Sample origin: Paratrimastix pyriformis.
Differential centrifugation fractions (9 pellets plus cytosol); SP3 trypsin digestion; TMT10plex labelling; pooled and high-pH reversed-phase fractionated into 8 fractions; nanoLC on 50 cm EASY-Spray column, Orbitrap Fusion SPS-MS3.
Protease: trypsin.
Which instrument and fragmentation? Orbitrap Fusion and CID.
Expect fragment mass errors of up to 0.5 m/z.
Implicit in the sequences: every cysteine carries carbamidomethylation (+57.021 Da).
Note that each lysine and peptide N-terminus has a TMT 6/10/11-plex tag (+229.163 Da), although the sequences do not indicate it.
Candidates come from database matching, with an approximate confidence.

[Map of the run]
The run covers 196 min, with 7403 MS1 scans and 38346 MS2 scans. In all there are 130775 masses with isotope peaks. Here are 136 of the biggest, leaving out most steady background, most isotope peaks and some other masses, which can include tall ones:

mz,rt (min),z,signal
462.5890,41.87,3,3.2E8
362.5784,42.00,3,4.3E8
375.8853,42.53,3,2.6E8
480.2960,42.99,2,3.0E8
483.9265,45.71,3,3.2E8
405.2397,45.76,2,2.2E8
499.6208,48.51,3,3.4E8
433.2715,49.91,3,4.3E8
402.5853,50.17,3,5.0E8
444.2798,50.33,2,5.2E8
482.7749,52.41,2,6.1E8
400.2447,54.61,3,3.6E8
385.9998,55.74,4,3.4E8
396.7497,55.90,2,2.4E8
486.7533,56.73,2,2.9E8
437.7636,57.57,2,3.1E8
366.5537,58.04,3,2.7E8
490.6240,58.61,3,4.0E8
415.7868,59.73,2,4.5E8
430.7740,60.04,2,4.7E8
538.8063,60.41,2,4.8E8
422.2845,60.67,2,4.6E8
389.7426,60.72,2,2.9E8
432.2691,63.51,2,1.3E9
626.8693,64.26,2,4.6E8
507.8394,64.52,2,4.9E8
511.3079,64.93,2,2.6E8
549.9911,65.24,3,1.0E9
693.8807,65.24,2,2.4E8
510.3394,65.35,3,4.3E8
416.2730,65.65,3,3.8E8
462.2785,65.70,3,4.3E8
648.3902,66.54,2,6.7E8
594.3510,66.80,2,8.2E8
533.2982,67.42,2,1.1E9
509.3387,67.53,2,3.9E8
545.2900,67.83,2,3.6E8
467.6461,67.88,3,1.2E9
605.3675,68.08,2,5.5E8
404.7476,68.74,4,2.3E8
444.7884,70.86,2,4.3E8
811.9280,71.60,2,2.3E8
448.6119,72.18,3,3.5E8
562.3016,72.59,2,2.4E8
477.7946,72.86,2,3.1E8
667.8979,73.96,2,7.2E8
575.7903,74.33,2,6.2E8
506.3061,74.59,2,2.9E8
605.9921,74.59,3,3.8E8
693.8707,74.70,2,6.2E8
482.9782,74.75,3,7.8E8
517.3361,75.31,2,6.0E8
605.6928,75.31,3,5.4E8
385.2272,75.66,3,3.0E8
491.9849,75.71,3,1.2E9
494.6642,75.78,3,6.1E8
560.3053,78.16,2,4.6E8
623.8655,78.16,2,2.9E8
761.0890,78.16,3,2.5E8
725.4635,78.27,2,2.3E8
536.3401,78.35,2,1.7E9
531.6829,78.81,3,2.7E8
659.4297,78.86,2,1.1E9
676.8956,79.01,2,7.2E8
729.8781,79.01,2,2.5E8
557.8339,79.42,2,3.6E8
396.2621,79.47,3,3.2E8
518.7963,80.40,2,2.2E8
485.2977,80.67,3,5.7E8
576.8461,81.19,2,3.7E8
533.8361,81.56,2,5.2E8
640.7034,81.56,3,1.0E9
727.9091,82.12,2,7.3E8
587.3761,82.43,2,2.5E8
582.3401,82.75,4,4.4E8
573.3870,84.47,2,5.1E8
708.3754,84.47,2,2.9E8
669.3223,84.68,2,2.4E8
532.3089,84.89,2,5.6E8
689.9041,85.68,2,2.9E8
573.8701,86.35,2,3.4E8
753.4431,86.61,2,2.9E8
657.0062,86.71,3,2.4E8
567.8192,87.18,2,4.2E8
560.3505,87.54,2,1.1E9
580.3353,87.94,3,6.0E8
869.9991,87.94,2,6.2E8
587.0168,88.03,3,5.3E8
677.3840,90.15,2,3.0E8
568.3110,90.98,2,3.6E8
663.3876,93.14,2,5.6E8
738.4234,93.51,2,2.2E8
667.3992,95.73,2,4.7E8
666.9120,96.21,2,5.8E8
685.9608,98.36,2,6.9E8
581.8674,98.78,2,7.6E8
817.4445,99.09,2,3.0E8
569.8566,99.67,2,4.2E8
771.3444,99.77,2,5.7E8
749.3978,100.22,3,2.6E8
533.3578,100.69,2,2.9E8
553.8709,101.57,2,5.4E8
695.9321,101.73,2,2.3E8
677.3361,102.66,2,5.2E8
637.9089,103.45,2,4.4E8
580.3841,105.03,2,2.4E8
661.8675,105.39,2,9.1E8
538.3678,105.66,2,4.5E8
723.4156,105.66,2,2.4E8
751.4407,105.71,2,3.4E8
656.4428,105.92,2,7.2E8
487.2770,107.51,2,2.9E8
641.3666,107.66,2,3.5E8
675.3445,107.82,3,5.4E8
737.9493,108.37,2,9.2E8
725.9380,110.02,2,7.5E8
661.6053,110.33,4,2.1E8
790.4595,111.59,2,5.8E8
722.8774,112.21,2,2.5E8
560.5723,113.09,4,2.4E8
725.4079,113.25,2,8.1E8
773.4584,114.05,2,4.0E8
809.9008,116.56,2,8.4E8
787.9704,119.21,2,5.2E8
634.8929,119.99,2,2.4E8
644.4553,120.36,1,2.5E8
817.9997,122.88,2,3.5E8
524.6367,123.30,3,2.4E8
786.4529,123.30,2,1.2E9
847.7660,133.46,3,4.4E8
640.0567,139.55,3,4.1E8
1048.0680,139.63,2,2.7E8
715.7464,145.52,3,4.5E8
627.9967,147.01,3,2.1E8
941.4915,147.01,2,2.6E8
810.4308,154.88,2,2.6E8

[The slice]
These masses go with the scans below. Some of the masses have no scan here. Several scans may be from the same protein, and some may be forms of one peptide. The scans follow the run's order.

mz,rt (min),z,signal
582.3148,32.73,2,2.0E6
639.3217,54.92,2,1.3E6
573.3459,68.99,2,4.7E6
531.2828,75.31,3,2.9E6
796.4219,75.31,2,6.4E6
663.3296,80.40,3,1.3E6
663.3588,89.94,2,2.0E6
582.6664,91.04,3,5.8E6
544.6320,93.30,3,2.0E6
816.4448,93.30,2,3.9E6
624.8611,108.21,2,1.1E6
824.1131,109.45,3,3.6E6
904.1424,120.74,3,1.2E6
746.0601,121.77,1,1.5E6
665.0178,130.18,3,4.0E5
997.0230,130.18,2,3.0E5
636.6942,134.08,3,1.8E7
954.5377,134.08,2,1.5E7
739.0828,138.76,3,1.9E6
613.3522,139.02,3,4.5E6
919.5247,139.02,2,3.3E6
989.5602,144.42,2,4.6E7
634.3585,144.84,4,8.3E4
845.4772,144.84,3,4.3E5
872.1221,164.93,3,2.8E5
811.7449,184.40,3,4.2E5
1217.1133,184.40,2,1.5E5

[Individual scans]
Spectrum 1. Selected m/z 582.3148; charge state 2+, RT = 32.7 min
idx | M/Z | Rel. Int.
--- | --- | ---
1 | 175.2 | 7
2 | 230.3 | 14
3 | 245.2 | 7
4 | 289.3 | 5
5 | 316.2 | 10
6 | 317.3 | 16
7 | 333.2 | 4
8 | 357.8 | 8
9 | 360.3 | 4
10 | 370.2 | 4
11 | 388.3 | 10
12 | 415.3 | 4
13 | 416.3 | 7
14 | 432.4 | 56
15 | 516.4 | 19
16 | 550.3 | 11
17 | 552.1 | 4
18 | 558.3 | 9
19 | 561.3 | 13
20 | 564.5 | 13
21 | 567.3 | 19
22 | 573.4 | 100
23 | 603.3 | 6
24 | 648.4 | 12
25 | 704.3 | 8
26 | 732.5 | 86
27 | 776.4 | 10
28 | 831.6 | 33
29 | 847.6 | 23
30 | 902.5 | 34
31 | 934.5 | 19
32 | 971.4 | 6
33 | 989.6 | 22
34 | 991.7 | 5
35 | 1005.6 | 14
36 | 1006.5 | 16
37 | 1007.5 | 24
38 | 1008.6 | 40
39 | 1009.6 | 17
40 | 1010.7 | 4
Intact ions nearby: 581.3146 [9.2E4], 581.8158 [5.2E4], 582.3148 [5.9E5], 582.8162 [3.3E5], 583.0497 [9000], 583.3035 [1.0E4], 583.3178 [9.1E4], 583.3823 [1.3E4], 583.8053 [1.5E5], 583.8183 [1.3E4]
Proposed peptides:
- SAQSEVASR 99%
From: Alpha-actinin A (PAPYR_10900, A0ABQ8U4V7)
Ion assignments:
175.2  y1
245.2  y2-NH3
289.3  a1
316.2  y3-NH3
317.3  b1
333.2  y3
360.3  a2
370.2  b2-H2O
388.3  b2
432.4  y4
516.4  b3
561.3  y5
573.4  prec-H2O++
648.4  y6
732.5  b5
776.4  y7
831.6  b6
847.6  y8
902.5  b7
971.4  b8-H2O
989.6  b8

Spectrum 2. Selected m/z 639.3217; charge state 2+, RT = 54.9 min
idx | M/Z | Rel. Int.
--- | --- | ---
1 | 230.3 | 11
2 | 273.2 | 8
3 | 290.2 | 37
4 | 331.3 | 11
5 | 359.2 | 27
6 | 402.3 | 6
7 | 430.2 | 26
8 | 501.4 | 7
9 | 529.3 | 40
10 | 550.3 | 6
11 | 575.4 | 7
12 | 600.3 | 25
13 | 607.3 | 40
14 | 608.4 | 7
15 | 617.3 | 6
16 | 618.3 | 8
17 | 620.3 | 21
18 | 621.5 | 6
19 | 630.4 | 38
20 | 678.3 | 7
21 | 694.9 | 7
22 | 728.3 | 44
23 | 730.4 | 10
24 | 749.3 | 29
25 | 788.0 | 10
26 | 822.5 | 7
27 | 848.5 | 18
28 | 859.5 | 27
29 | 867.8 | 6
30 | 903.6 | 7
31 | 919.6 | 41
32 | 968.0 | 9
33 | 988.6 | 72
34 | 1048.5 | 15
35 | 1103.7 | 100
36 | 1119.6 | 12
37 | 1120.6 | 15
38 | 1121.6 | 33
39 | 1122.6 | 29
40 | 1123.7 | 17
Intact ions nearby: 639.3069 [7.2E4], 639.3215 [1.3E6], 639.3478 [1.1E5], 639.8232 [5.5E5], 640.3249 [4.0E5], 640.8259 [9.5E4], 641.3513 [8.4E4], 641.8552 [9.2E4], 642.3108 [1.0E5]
Proposed peptides:
- EAVAQMEDR 99%
From: Alpha-actinin A (PAPYR_10900, A0ABQ8U4V7)
Ion assignments:
273.2  y2-NH3
290.2  y2
331.3  a1
359.2  b1
430.2  b2
501.4  a3
529.3  b3
550.3  y4
600.3  b4
630.4  prec-H2O++
678.3  y5
728.3  b5
749.3  y6
848.5  y7
859.5  b6
919.6  y8
988.6  b7
1103.7  b8

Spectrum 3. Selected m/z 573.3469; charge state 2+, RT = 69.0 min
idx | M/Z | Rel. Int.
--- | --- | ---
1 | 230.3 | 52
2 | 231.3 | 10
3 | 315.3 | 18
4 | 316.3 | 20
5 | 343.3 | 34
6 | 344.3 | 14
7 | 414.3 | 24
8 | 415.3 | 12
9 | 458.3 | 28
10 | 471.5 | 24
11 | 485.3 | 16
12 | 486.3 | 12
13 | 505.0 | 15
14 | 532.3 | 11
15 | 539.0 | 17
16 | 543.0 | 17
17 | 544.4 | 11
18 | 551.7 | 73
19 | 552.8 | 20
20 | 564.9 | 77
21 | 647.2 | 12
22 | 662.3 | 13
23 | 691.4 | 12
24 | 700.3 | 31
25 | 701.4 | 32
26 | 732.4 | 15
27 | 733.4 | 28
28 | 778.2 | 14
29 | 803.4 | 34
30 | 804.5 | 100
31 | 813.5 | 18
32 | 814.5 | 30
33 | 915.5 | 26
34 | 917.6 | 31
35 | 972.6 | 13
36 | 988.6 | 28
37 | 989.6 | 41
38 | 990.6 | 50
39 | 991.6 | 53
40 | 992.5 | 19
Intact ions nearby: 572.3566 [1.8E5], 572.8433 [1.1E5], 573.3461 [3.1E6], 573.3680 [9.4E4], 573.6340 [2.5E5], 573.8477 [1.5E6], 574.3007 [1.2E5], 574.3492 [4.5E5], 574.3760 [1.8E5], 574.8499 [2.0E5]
Proposed peptides:
- LAATNITGR 80%
From: Leucine-rich repeat-containing protein 16 (PAPYR_6474, A0ABQ8UF81), if the peptide is right
Ion assignments:
315.3  a1
343.3  b1
414.3  b2
485.3  b3
700.3  b5
732.4  y7
803.4  y8
813.5  b6

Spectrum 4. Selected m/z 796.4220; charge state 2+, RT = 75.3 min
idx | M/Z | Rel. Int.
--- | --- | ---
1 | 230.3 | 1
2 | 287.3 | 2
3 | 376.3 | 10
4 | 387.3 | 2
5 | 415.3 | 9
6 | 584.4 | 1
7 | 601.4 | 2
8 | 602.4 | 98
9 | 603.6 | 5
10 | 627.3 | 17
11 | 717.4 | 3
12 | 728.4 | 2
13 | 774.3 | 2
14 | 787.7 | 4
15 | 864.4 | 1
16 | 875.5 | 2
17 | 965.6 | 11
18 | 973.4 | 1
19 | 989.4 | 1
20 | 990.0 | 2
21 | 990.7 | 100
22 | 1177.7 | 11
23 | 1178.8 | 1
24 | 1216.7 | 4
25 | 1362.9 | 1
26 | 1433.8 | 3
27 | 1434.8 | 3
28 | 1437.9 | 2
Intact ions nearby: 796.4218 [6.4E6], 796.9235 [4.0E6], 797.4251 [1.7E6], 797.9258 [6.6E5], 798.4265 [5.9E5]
Proposed peptides:
- GQPDTFDPEK 99%
From: Phosphatidylethanolamine N-methyltransferase (PAPYR_4904, A0ABQ8UNN4)
Ion assignments:
287.3  b1
376.3  y1
387.3  a2
415.3  b2
602.4  y3
603.6  y3 isotope
627.3  b4
717.4  y4
728.4  b5
787.7  prec-H2O++
875.5  b6
965.6  y6
973.4  b7-NH3
990.7  b7
1177.7  y8
1178.8  y8 isotope
1216.7  b9

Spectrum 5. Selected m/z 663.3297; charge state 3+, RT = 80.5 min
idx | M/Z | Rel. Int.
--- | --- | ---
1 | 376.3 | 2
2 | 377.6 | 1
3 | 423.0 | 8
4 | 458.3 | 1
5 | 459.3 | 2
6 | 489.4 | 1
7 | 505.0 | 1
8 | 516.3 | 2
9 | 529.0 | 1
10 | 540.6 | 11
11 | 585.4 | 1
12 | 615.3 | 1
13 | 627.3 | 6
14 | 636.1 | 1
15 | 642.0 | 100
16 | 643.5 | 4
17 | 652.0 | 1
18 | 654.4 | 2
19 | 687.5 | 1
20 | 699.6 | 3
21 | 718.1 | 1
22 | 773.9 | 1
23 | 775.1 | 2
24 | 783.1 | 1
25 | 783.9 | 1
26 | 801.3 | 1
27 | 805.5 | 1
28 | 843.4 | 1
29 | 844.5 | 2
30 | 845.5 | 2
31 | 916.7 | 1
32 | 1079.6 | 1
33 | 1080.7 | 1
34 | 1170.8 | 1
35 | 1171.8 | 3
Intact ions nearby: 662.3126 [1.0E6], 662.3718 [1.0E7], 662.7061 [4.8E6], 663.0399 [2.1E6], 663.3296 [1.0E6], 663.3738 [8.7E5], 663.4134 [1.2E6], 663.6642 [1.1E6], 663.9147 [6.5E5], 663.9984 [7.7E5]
Proposed peptides:
- VQQCGEQQWVHFGR 90%
From: Leucine-rich repeat-containing protein 16 (PAPYR_6474, A0ABQ8UF81)
Ion assignments: none made

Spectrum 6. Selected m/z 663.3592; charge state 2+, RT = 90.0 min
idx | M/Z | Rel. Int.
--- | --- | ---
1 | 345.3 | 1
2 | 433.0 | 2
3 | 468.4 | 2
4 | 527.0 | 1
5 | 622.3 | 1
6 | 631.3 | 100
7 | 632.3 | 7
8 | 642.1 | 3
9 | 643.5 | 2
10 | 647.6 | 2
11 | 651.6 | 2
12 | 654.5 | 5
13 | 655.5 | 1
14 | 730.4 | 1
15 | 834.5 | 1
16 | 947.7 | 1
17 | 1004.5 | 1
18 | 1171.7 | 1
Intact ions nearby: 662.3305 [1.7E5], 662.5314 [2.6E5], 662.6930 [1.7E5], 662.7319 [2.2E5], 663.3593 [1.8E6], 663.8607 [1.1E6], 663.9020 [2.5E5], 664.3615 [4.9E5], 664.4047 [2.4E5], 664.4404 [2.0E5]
Proposed peptides:
- DVGGLYLGM(ox)R 90%
From: Phosphatidylethanolamine N-methyltransferase (PAPYR_4904, A0ABQ8UNN4)
Ion assignments:
947.7  b7

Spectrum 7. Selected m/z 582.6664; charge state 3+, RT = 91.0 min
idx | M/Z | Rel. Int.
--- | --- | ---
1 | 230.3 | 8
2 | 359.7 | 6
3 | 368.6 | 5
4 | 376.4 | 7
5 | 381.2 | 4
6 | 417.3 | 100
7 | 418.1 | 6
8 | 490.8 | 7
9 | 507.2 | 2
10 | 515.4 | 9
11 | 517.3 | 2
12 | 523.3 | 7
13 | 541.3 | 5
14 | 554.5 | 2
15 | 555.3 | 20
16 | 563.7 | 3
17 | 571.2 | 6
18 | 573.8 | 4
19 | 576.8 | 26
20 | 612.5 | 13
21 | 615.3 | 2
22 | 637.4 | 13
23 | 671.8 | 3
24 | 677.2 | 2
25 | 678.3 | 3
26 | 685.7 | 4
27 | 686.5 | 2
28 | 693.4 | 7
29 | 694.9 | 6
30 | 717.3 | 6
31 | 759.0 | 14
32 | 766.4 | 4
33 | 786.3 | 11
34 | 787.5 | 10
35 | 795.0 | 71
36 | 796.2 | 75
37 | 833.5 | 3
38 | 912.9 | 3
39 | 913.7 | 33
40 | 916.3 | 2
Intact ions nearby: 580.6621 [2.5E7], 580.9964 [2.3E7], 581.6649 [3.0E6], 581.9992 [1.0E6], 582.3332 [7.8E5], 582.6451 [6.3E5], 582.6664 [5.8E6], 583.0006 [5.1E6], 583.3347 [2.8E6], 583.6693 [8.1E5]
Proposed peptides:
- MKDFENFK 99%
From: Alpha-actinin A (PAPYR_10900, A0ABQ8U4V7)
Ion assignments:
359.7  b2++
376.4  y1
417.3  b3++
490.8  b4++
523.3  y2
555.3  b5++
576.8  prec-H2O+++
612.5  b6++
637.4  y3
693.4  y7++
766.4  y4
833.5  b3
913.7  y5

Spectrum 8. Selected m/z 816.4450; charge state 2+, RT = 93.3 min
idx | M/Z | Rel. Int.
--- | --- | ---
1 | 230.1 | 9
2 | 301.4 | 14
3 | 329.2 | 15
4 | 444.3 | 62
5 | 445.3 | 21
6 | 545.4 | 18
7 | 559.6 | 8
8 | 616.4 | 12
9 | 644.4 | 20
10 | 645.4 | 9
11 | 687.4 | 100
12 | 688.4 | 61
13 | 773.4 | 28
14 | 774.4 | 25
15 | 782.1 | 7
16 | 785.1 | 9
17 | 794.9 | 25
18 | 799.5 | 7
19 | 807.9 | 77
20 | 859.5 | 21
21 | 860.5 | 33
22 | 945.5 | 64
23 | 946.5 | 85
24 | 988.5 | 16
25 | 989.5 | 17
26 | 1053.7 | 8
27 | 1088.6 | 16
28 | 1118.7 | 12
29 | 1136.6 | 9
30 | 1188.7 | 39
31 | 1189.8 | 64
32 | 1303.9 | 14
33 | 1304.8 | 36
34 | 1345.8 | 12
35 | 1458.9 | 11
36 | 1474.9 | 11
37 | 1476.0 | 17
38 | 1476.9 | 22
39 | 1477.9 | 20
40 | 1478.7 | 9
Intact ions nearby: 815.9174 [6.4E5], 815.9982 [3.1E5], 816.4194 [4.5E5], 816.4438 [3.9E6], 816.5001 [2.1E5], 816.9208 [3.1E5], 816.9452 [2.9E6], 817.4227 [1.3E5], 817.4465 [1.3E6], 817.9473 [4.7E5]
Proposed peptides:
- VDTVEGDATINIR 99%
From: Activator of Hsp90 ATPase AHSA1-like N-terminal domain-containing protein (PAPYR_2307, A0ABQ8UR14)
Ion assignments:
301.4  a1
329.2  b1
444.3  b2
445.3  b2 isotope
545.4  b3
616.4  y5
644.4  b4
645.4  b4 isotope
687.4  y6
773.4  b5
807.9  prec-H2O++
859.5  y8
945.5  b7
988.5  y9
1188.7  y11

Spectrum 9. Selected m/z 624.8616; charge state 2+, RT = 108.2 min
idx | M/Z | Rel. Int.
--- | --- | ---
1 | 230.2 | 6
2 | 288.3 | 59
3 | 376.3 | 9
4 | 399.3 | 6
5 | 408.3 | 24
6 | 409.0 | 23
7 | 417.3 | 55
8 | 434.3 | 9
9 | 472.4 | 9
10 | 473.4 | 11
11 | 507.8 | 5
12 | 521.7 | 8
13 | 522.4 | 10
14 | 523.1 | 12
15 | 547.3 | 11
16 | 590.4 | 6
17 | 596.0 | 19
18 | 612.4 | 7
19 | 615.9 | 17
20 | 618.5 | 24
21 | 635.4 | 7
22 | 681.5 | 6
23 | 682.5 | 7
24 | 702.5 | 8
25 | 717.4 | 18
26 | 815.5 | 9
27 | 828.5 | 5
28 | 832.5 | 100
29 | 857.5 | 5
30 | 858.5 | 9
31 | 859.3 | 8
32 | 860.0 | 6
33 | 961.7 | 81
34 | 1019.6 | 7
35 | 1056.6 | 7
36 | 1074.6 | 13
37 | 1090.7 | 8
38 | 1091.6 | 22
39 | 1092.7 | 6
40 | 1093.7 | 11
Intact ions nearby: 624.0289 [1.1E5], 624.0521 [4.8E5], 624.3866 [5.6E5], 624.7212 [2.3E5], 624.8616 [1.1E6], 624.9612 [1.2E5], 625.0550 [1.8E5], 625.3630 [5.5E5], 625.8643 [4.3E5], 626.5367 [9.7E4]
Proposed peptides:
- GFLAVDELR 99%
From: Calmodulin A (PAPYR_734, A0ABQ8UX78)
Ion assignments:
288.3  y2
408.3  y7++
417.3  y3
434.3  b2
547.3  b3
590.4  a4
615.9  prec-H2O++
618.5  b4
702.5  y6
717.4  b5
815.5  y7
832.5  b6
961.7  b7
1056.6  b8-H2O
1074.6  b8

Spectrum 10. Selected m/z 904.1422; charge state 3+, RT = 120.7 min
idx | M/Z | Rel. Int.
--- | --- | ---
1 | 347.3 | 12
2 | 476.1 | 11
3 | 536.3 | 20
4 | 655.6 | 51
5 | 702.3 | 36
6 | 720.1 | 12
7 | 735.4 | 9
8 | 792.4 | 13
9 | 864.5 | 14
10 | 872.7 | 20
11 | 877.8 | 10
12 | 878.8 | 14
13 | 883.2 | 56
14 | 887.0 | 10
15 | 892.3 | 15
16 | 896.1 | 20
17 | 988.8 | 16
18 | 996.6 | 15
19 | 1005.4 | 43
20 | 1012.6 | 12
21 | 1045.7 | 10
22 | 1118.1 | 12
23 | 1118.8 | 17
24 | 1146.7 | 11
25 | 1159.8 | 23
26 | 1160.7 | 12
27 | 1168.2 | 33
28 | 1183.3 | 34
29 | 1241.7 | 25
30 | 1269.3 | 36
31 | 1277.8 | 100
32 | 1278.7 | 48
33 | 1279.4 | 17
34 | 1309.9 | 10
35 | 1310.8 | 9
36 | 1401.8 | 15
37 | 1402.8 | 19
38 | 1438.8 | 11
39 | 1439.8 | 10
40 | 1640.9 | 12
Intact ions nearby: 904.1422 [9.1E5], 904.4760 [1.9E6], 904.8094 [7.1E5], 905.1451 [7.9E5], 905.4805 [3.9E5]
Proposed peptides:
- FGTSLGYGFIEYSKPEEATR 99%
From: RRM domain-containing protein (PAPYR_6691, A0ABQ8UH71)
Ion assignments:
347.3  y3
476.1  y4
655.6  y9++
702.3  y6
720.1  y10++
735.4  b5
792.4  b6
878.8  y13++
988.8  y15++
1005.4  b14++
1012.6  b8
1118.1  b16++
1146.7  y8
1159.8  b9
1160.7  b9 isotope
1309.9  y9
1310.8  y9 isotope
1401.8  b11
1438.8  y10
1439.8  y10 isotope

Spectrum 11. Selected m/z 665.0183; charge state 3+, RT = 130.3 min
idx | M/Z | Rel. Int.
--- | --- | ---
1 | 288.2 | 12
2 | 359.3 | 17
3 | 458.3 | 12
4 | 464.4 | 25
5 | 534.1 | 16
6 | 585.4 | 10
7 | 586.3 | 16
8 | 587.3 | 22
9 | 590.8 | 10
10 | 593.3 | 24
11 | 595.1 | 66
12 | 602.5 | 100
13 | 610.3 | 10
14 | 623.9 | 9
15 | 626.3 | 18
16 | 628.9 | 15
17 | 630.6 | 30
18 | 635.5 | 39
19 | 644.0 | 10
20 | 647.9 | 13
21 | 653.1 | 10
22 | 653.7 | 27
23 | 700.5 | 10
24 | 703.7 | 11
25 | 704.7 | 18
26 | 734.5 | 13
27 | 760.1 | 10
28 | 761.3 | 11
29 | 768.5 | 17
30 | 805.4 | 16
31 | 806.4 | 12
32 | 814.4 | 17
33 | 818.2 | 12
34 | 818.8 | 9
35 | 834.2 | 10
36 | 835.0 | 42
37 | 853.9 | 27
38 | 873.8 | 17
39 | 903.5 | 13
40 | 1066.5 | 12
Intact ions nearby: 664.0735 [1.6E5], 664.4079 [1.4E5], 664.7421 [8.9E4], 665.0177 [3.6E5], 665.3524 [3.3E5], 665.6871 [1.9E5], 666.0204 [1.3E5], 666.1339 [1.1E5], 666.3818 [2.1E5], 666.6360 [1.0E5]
Proposed peptides:
- ANAVDNLNM(ox)AFEVALR 99%
From: Alpha-actinin A (PAPYR_10900, A0ABQ8U4V7)
Ion assignments:
288.2  y2
359.3  y3
458.3  y4
534.1  y9++
585.4  b4
587.3  y5
590.8  y10++
595.1  b9++
630.6  b10++
700.5  b5
734.5  y6
768.5  b12++
805.4  y7
814.4  b6
818.2  b13++
853.9  b14++
1066.5  y9

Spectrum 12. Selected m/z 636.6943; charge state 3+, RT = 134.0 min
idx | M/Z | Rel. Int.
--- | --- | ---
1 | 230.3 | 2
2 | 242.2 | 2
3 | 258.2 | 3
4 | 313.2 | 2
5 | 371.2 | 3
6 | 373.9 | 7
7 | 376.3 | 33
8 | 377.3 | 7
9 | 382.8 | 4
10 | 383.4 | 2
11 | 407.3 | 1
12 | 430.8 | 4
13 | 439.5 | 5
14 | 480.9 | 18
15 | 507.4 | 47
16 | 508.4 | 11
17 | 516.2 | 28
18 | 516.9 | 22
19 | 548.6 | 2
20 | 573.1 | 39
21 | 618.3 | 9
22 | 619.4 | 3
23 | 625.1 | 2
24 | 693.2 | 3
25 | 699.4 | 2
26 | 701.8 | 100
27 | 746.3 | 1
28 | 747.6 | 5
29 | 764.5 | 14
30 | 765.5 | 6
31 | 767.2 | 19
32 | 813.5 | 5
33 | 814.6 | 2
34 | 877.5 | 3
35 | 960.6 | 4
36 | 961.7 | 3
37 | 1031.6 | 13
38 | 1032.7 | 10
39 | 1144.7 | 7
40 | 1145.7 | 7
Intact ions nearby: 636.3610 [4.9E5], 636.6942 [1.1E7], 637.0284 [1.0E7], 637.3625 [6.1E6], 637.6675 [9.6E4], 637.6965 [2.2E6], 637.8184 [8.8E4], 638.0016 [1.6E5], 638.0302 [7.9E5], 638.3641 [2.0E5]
Proposed peptides:
- LENINFALQEMK 99%
From: Alpha-actinin A (PAPYR_10900, A0ABQ8U4V7)
Ion assignments:
376.3  y1
377.3  y1 isotope
382.8  y4++
439.5  y5++
480.9  b6++
507.4  y2
508.4  y2 isotope
516.2  b7++
573.1  b8++
618.3  y3-H2O
699.4  b4
701.8  b10++
764.5  y4
765.5  y4 isotope
767.2  b11++
813.5  b5
814.6  b5 isotope
877.5  y5
960.6  b6
961.7  b6 isotope
1031.6  b7
1032.7  b7 isotope
1144.7  b8

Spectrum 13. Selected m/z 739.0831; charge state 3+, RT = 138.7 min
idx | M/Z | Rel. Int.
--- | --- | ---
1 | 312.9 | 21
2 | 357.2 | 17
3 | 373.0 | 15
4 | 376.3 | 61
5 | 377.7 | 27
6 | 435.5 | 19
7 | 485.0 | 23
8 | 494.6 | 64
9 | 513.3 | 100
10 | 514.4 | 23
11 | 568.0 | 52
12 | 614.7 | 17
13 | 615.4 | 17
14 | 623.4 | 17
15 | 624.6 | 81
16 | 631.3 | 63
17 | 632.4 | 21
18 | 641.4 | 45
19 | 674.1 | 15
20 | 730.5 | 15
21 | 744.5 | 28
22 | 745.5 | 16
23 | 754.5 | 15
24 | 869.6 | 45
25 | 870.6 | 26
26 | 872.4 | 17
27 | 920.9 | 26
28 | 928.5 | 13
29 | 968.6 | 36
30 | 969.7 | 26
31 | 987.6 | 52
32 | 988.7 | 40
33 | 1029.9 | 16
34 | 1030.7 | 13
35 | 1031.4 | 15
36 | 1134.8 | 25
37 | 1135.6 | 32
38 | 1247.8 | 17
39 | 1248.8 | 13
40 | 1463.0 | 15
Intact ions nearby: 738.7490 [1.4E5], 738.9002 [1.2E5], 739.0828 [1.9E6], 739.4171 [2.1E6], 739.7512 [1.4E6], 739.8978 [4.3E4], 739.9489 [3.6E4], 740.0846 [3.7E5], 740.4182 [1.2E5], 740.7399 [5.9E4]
Proposed peptides:
- MAAQIQDFIVDIQHK 99%
From: Leucine-rich repeat-containing protein 16 (PAPYR_6474, A0ABQ8UF81)
Ion assignments:
373.0  b5++
376.3  y1
377.7  y4++
435.5  y5++
485.0  y6++
494.6  b7++
513.3  y2
514.4  y2 isotope
568.0  b8++
614.7  y8++
623.4  y3-H2O
624.6  b9++
631.3  b4
632.4  b4 isotope
641.4  y3
674.1  b10++
744.5  b5
745.5  b5 isotope
754.5  y4
869.6  y5
870.6  y5 isotope
872.4  b6
920.9  b14++
928.5  y14++
968.6  y6
969.7  y6 isotope
987.6  b7
988.7  b7 isotope
1247.8  b9
1248.8  b9 isotope

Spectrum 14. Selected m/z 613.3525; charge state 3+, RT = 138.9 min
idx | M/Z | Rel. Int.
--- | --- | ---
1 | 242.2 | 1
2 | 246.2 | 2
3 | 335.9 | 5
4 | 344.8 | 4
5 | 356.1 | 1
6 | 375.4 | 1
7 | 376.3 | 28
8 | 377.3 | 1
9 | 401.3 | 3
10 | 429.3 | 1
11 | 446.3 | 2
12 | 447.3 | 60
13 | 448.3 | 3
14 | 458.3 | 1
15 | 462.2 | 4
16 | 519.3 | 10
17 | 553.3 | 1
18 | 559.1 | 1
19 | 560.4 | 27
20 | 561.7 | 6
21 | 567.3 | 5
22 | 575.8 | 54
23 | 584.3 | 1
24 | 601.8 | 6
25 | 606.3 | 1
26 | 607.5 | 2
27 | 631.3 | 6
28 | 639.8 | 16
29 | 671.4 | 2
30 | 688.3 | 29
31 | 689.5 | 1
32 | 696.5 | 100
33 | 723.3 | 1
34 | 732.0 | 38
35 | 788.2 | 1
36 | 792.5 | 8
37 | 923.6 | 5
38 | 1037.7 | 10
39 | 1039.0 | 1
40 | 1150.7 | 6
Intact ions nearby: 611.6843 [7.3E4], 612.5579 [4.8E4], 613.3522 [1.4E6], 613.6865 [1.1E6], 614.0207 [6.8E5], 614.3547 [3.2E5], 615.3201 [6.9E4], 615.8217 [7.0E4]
Proposed peptides:
- AFTGWMNIQLAK 99%
From: Alpha-actinin A (PAPYR_10900, A0ABQ8U4V7)
Ion assignments:
344.8  y4++
376.3  y1
377.3  y1 isotope
401.3  y5++
447.3  y2
448.3  b2
462.2  b6++
519.3  b7++
560.4  y3
575.8  b8++
606.3  b4
639.8  b9++
732.0  b11++
792.5  b5
923.6  b6
1037.7  b7
1150.7  b8

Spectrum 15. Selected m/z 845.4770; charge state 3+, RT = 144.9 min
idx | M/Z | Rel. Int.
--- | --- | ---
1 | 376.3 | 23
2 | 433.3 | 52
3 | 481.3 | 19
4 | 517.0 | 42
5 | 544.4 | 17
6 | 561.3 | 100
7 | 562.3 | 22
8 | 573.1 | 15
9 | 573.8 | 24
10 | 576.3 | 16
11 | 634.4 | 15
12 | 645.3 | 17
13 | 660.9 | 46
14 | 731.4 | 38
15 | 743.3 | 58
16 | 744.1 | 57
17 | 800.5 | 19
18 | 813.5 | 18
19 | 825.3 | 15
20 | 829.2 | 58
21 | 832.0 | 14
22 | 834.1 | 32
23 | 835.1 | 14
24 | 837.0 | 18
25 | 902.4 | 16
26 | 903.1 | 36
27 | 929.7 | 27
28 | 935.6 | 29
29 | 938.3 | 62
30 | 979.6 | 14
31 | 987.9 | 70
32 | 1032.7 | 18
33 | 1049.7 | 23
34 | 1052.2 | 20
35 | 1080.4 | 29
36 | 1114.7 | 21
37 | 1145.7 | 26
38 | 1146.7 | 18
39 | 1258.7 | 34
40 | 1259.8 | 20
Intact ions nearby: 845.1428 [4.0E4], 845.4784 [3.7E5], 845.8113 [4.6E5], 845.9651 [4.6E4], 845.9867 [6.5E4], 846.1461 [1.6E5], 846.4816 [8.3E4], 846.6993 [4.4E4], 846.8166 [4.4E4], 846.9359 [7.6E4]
Proposed peptides:
- FQEAQQAILNLNGFAVQGK 99%
From: RRM domain-containing protein (PAPYR_6691, A0ABQ8UH71)
Ion assignments:
376.3  y1
433.3  y2
481.3  b6++
517.0  b7++
544.4  y3-NH3
561.3  y3
562.3  y3 isotope
634.4  b3
731.4  y5
743.3  b11++
800.5  b12++
829.2  b13++
902.4  b14++
935.6  y7
938.3  b15++
987.9  b16++
1032.7  b7 or y8-NH3
1049.7  y8
1080.4  b18++
1145.7  b8
1146.7  b8 isotope
1258.7  b9
1259.8  b9 isotope

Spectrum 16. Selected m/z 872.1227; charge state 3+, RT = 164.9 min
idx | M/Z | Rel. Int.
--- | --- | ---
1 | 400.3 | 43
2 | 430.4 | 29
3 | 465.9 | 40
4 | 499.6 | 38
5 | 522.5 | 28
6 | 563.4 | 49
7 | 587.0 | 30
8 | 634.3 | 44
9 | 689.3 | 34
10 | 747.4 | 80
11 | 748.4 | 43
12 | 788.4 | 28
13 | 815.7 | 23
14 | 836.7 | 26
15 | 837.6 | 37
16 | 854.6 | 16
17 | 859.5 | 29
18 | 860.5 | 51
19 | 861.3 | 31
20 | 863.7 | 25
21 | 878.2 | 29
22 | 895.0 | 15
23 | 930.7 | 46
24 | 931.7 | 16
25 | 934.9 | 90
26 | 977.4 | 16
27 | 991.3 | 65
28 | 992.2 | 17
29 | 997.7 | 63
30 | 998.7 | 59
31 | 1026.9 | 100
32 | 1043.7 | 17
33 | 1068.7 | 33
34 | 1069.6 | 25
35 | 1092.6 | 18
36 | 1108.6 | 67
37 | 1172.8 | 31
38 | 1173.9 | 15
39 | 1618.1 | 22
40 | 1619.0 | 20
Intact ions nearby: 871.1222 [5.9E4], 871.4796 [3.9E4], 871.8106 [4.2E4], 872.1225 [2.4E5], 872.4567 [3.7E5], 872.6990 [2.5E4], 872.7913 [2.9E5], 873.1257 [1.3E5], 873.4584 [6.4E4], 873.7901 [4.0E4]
Proposed peptides:
- SDEQVAALECTLAHLLAYPGAR 99%
From: Uncharacterized protein (PAPYR_8699, A0ABQ8UFR3)
Ion assignments:
400.3  y4
430.4  b6++
499.6  y9++
522.5  b8++
563.4  y5
587.0  b9++
634.3  y6
689.3  b4
747.4  y7
748.4  y7 isotope
788.4  b5
859.5  b6
860.5  y8
878.2  b14++
930.7  b7
931.7  b7 isotope
934.9  b15++
991.3  b16++
997.7  y9
1026.9  b17++
1043.7  b8
1068.7  y10
1069.6  y10 isotope
1172.8  b9
1173.9  b9 isotope
1618.1  b13
1619.0  b13 isotope

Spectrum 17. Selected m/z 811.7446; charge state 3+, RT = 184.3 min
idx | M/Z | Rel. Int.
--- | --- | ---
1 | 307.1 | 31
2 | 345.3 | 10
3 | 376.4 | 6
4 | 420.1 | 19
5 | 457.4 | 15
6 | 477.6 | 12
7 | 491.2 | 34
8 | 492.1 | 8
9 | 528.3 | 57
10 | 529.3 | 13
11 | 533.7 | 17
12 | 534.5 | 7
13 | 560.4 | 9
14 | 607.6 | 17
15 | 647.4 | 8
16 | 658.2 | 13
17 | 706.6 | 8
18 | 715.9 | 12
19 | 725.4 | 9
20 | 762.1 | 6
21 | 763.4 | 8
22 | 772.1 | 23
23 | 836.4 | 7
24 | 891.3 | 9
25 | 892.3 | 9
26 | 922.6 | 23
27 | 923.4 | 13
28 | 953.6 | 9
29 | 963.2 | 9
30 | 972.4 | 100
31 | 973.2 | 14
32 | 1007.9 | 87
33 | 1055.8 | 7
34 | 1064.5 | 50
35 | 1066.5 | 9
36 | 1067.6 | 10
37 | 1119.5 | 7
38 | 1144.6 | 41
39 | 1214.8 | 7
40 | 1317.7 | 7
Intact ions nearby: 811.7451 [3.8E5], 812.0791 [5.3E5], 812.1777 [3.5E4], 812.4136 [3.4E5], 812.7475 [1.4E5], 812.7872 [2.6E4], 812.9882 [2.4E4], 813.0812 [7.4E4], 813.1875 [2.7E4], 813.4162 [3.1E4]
Proposed peptides:
- NIAPVNDIFTDLEDGVALCQ 99%
From: Alpha-actinin A (PAPYR_10900, A0ABQ8U4V7)
Ion assignments:
307.1  y2
420.1  y3
457.4  b2
491.2  y4
492.1  y4 isotope
528.3  b3
529.3  b3 isotope
607.6  b9++ or b4-H2O
647.4  y6
658.2  b10++
706.6  b11-H2O++ or b5-H2O
762.1  y7
772.1  b12++
836.4  b13++
891.3  y8
922.6  b15++
953.6  b7
963.2  b16-H2O++
972.4  b16++
1007.9  b17++
1064.5  b18++
1066.5  b8
1119.5  y10

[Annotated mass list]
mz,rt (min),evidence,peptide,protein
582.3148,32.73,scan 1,SAQSEVASR,Alpha-actinin A (A0ABQ8U4V7)
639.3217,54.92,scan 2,EAVAQMEDR,Alpha-actinin A (A0ABQ8U4V7)
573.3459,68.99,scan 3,LAATNITGR (uncertain),"Leucine-rich repeat-containing protein 16 (A0ABQ8UF81), if the peptide is right"
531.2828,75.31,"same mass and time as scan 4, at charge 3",GQPDTFDPEK,Phosphatidylethanolamine N-methyltransferase (A0ABQ8UNN4)
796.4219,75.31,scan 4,GQPDTFDPEK,Phosphatidylethanolamine N-methyltransferase (A0ABQ8UNN4)
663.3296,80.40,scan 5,VQQCGEQQWVHFGR,Leucine-rich repeat-containing protein 16 (A0ABQ8UF81)
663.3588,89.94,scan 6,DVGGLYLGM(ox)R,Phosphatidylethanolamine N-methyltransferase (A0ABQ8UNN4)
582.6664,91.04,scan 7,MKDFENFK,Alpha-actinin A (A0ABQ8U4V7)
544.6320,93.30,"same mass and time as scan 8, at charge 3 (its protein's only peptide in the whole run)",VDTVEGDATINIR,Activator of Hsp90 ATPase AHSA1-like N-terminal domain-containing protein (A0ABQ8UR14) (rests on one peptide)
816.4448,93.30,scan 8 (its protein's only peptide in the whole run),VDTVEGDATINIR,Activator of Hsp90 ATPase AHSA1-like N-terminal domain-containing protein (A0ABQ8UR14) (rests on one peptide)
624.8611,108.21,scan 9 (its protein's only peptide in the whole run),GFLAVDELR,Calmodulin A (A0ABQ8UX78) (rests on one peptide)
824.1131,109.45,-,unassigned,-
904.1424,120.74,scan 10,FGTSLGYGFIEYSKPEEATR,RRM domain-containing protein (A0ABQ8UH71)
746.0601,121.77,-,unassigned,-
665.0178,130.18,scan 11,ANAVDNLNM(ox)AFEVALR,Alpha-actinin A (A0ABQ8U4V7)
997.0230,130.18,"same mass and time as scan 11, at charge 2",ANAVDNLNM(ox)AFEVALR,Alpha-actinin A (A0ABQ8U4V7)
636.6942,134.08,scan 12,LENINFALQEMK,Alpha-actinin A (A0ABQ8U4V7)
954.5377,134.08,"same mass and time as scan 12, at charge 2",LENINFALQEMK,Alpha-actinin A (A0ABQ8U4V7)
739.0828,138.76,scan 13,MAAQIQDFIVDIQHK,Leucine-rich repeat-containing protein 16 (A0ABQ8UF81)
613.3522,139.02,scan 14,AFTGWMNIQLAK,Alpha-actinin A (A0ABQ8U4V7)
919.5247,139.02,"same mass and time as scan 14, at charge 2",AFTGWMNIQLAK,Alpha-actinin A (A0ABQ8U4V7)
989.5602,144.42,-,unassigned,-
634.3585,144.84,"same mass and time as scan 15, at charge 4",FQEAQQAILNLNGFAVQGK,RRM domain-containing protein (A0ABQ8UH71)
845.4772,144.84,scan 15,FQEAQQAILNLNGFAVQGK,RRM domain-containing protein (A0ABQ8UH71)
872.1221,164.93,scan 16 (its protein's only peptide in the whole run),SDEQVAALECTLAHLLAYPGAR,Uncharacterized protein (A0ABQ8UFR3) (rests on one peptide)
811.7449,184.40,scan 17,NIAPVNDIFTDLEDGVALCQ,Alpha-actinin A (A0ABQ8U4V7)
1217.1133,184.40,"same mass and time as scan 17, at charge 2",NIAPVNDIFTDLEDGVALCQ,Alpha-actinin A (A0ABQ8U4V7)

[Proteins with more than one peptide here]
- Scans 1, 2, 7, 11, 12, 14 and 17: 7 peptides of Alpha-actinin A (PAPYR_10900, A0ABQ8U4V7). These scans cover residues 15-26, 28-47, 72-83, 179-194, 230-238, 270-278 and 291-298 of its 1554 residues.
- Scans 4 and 6: 2 peptides of Phosphatidylethanolamine N-methyltransferase (PAPYR_4904, A0ABQ8UNN4). These scans cover residues 121-130 and 744-753 of its 792 residues.
- Scans 5 and 13: 2 peptides of Leucine-rich repeat-containing protein 16 (PAPYR_6474, A0ABQ8UF81). These scans cover residues 632-646 and 965-978 of its 1009 residues. Scan 3 may belong here too.
- Scans 10 and 15: 2 peptides of RRM domain-containing protein (PAPYR_6691, A0ABQ8UH71). These scans cover residues 52-71 and 294-312 of its 340 residues.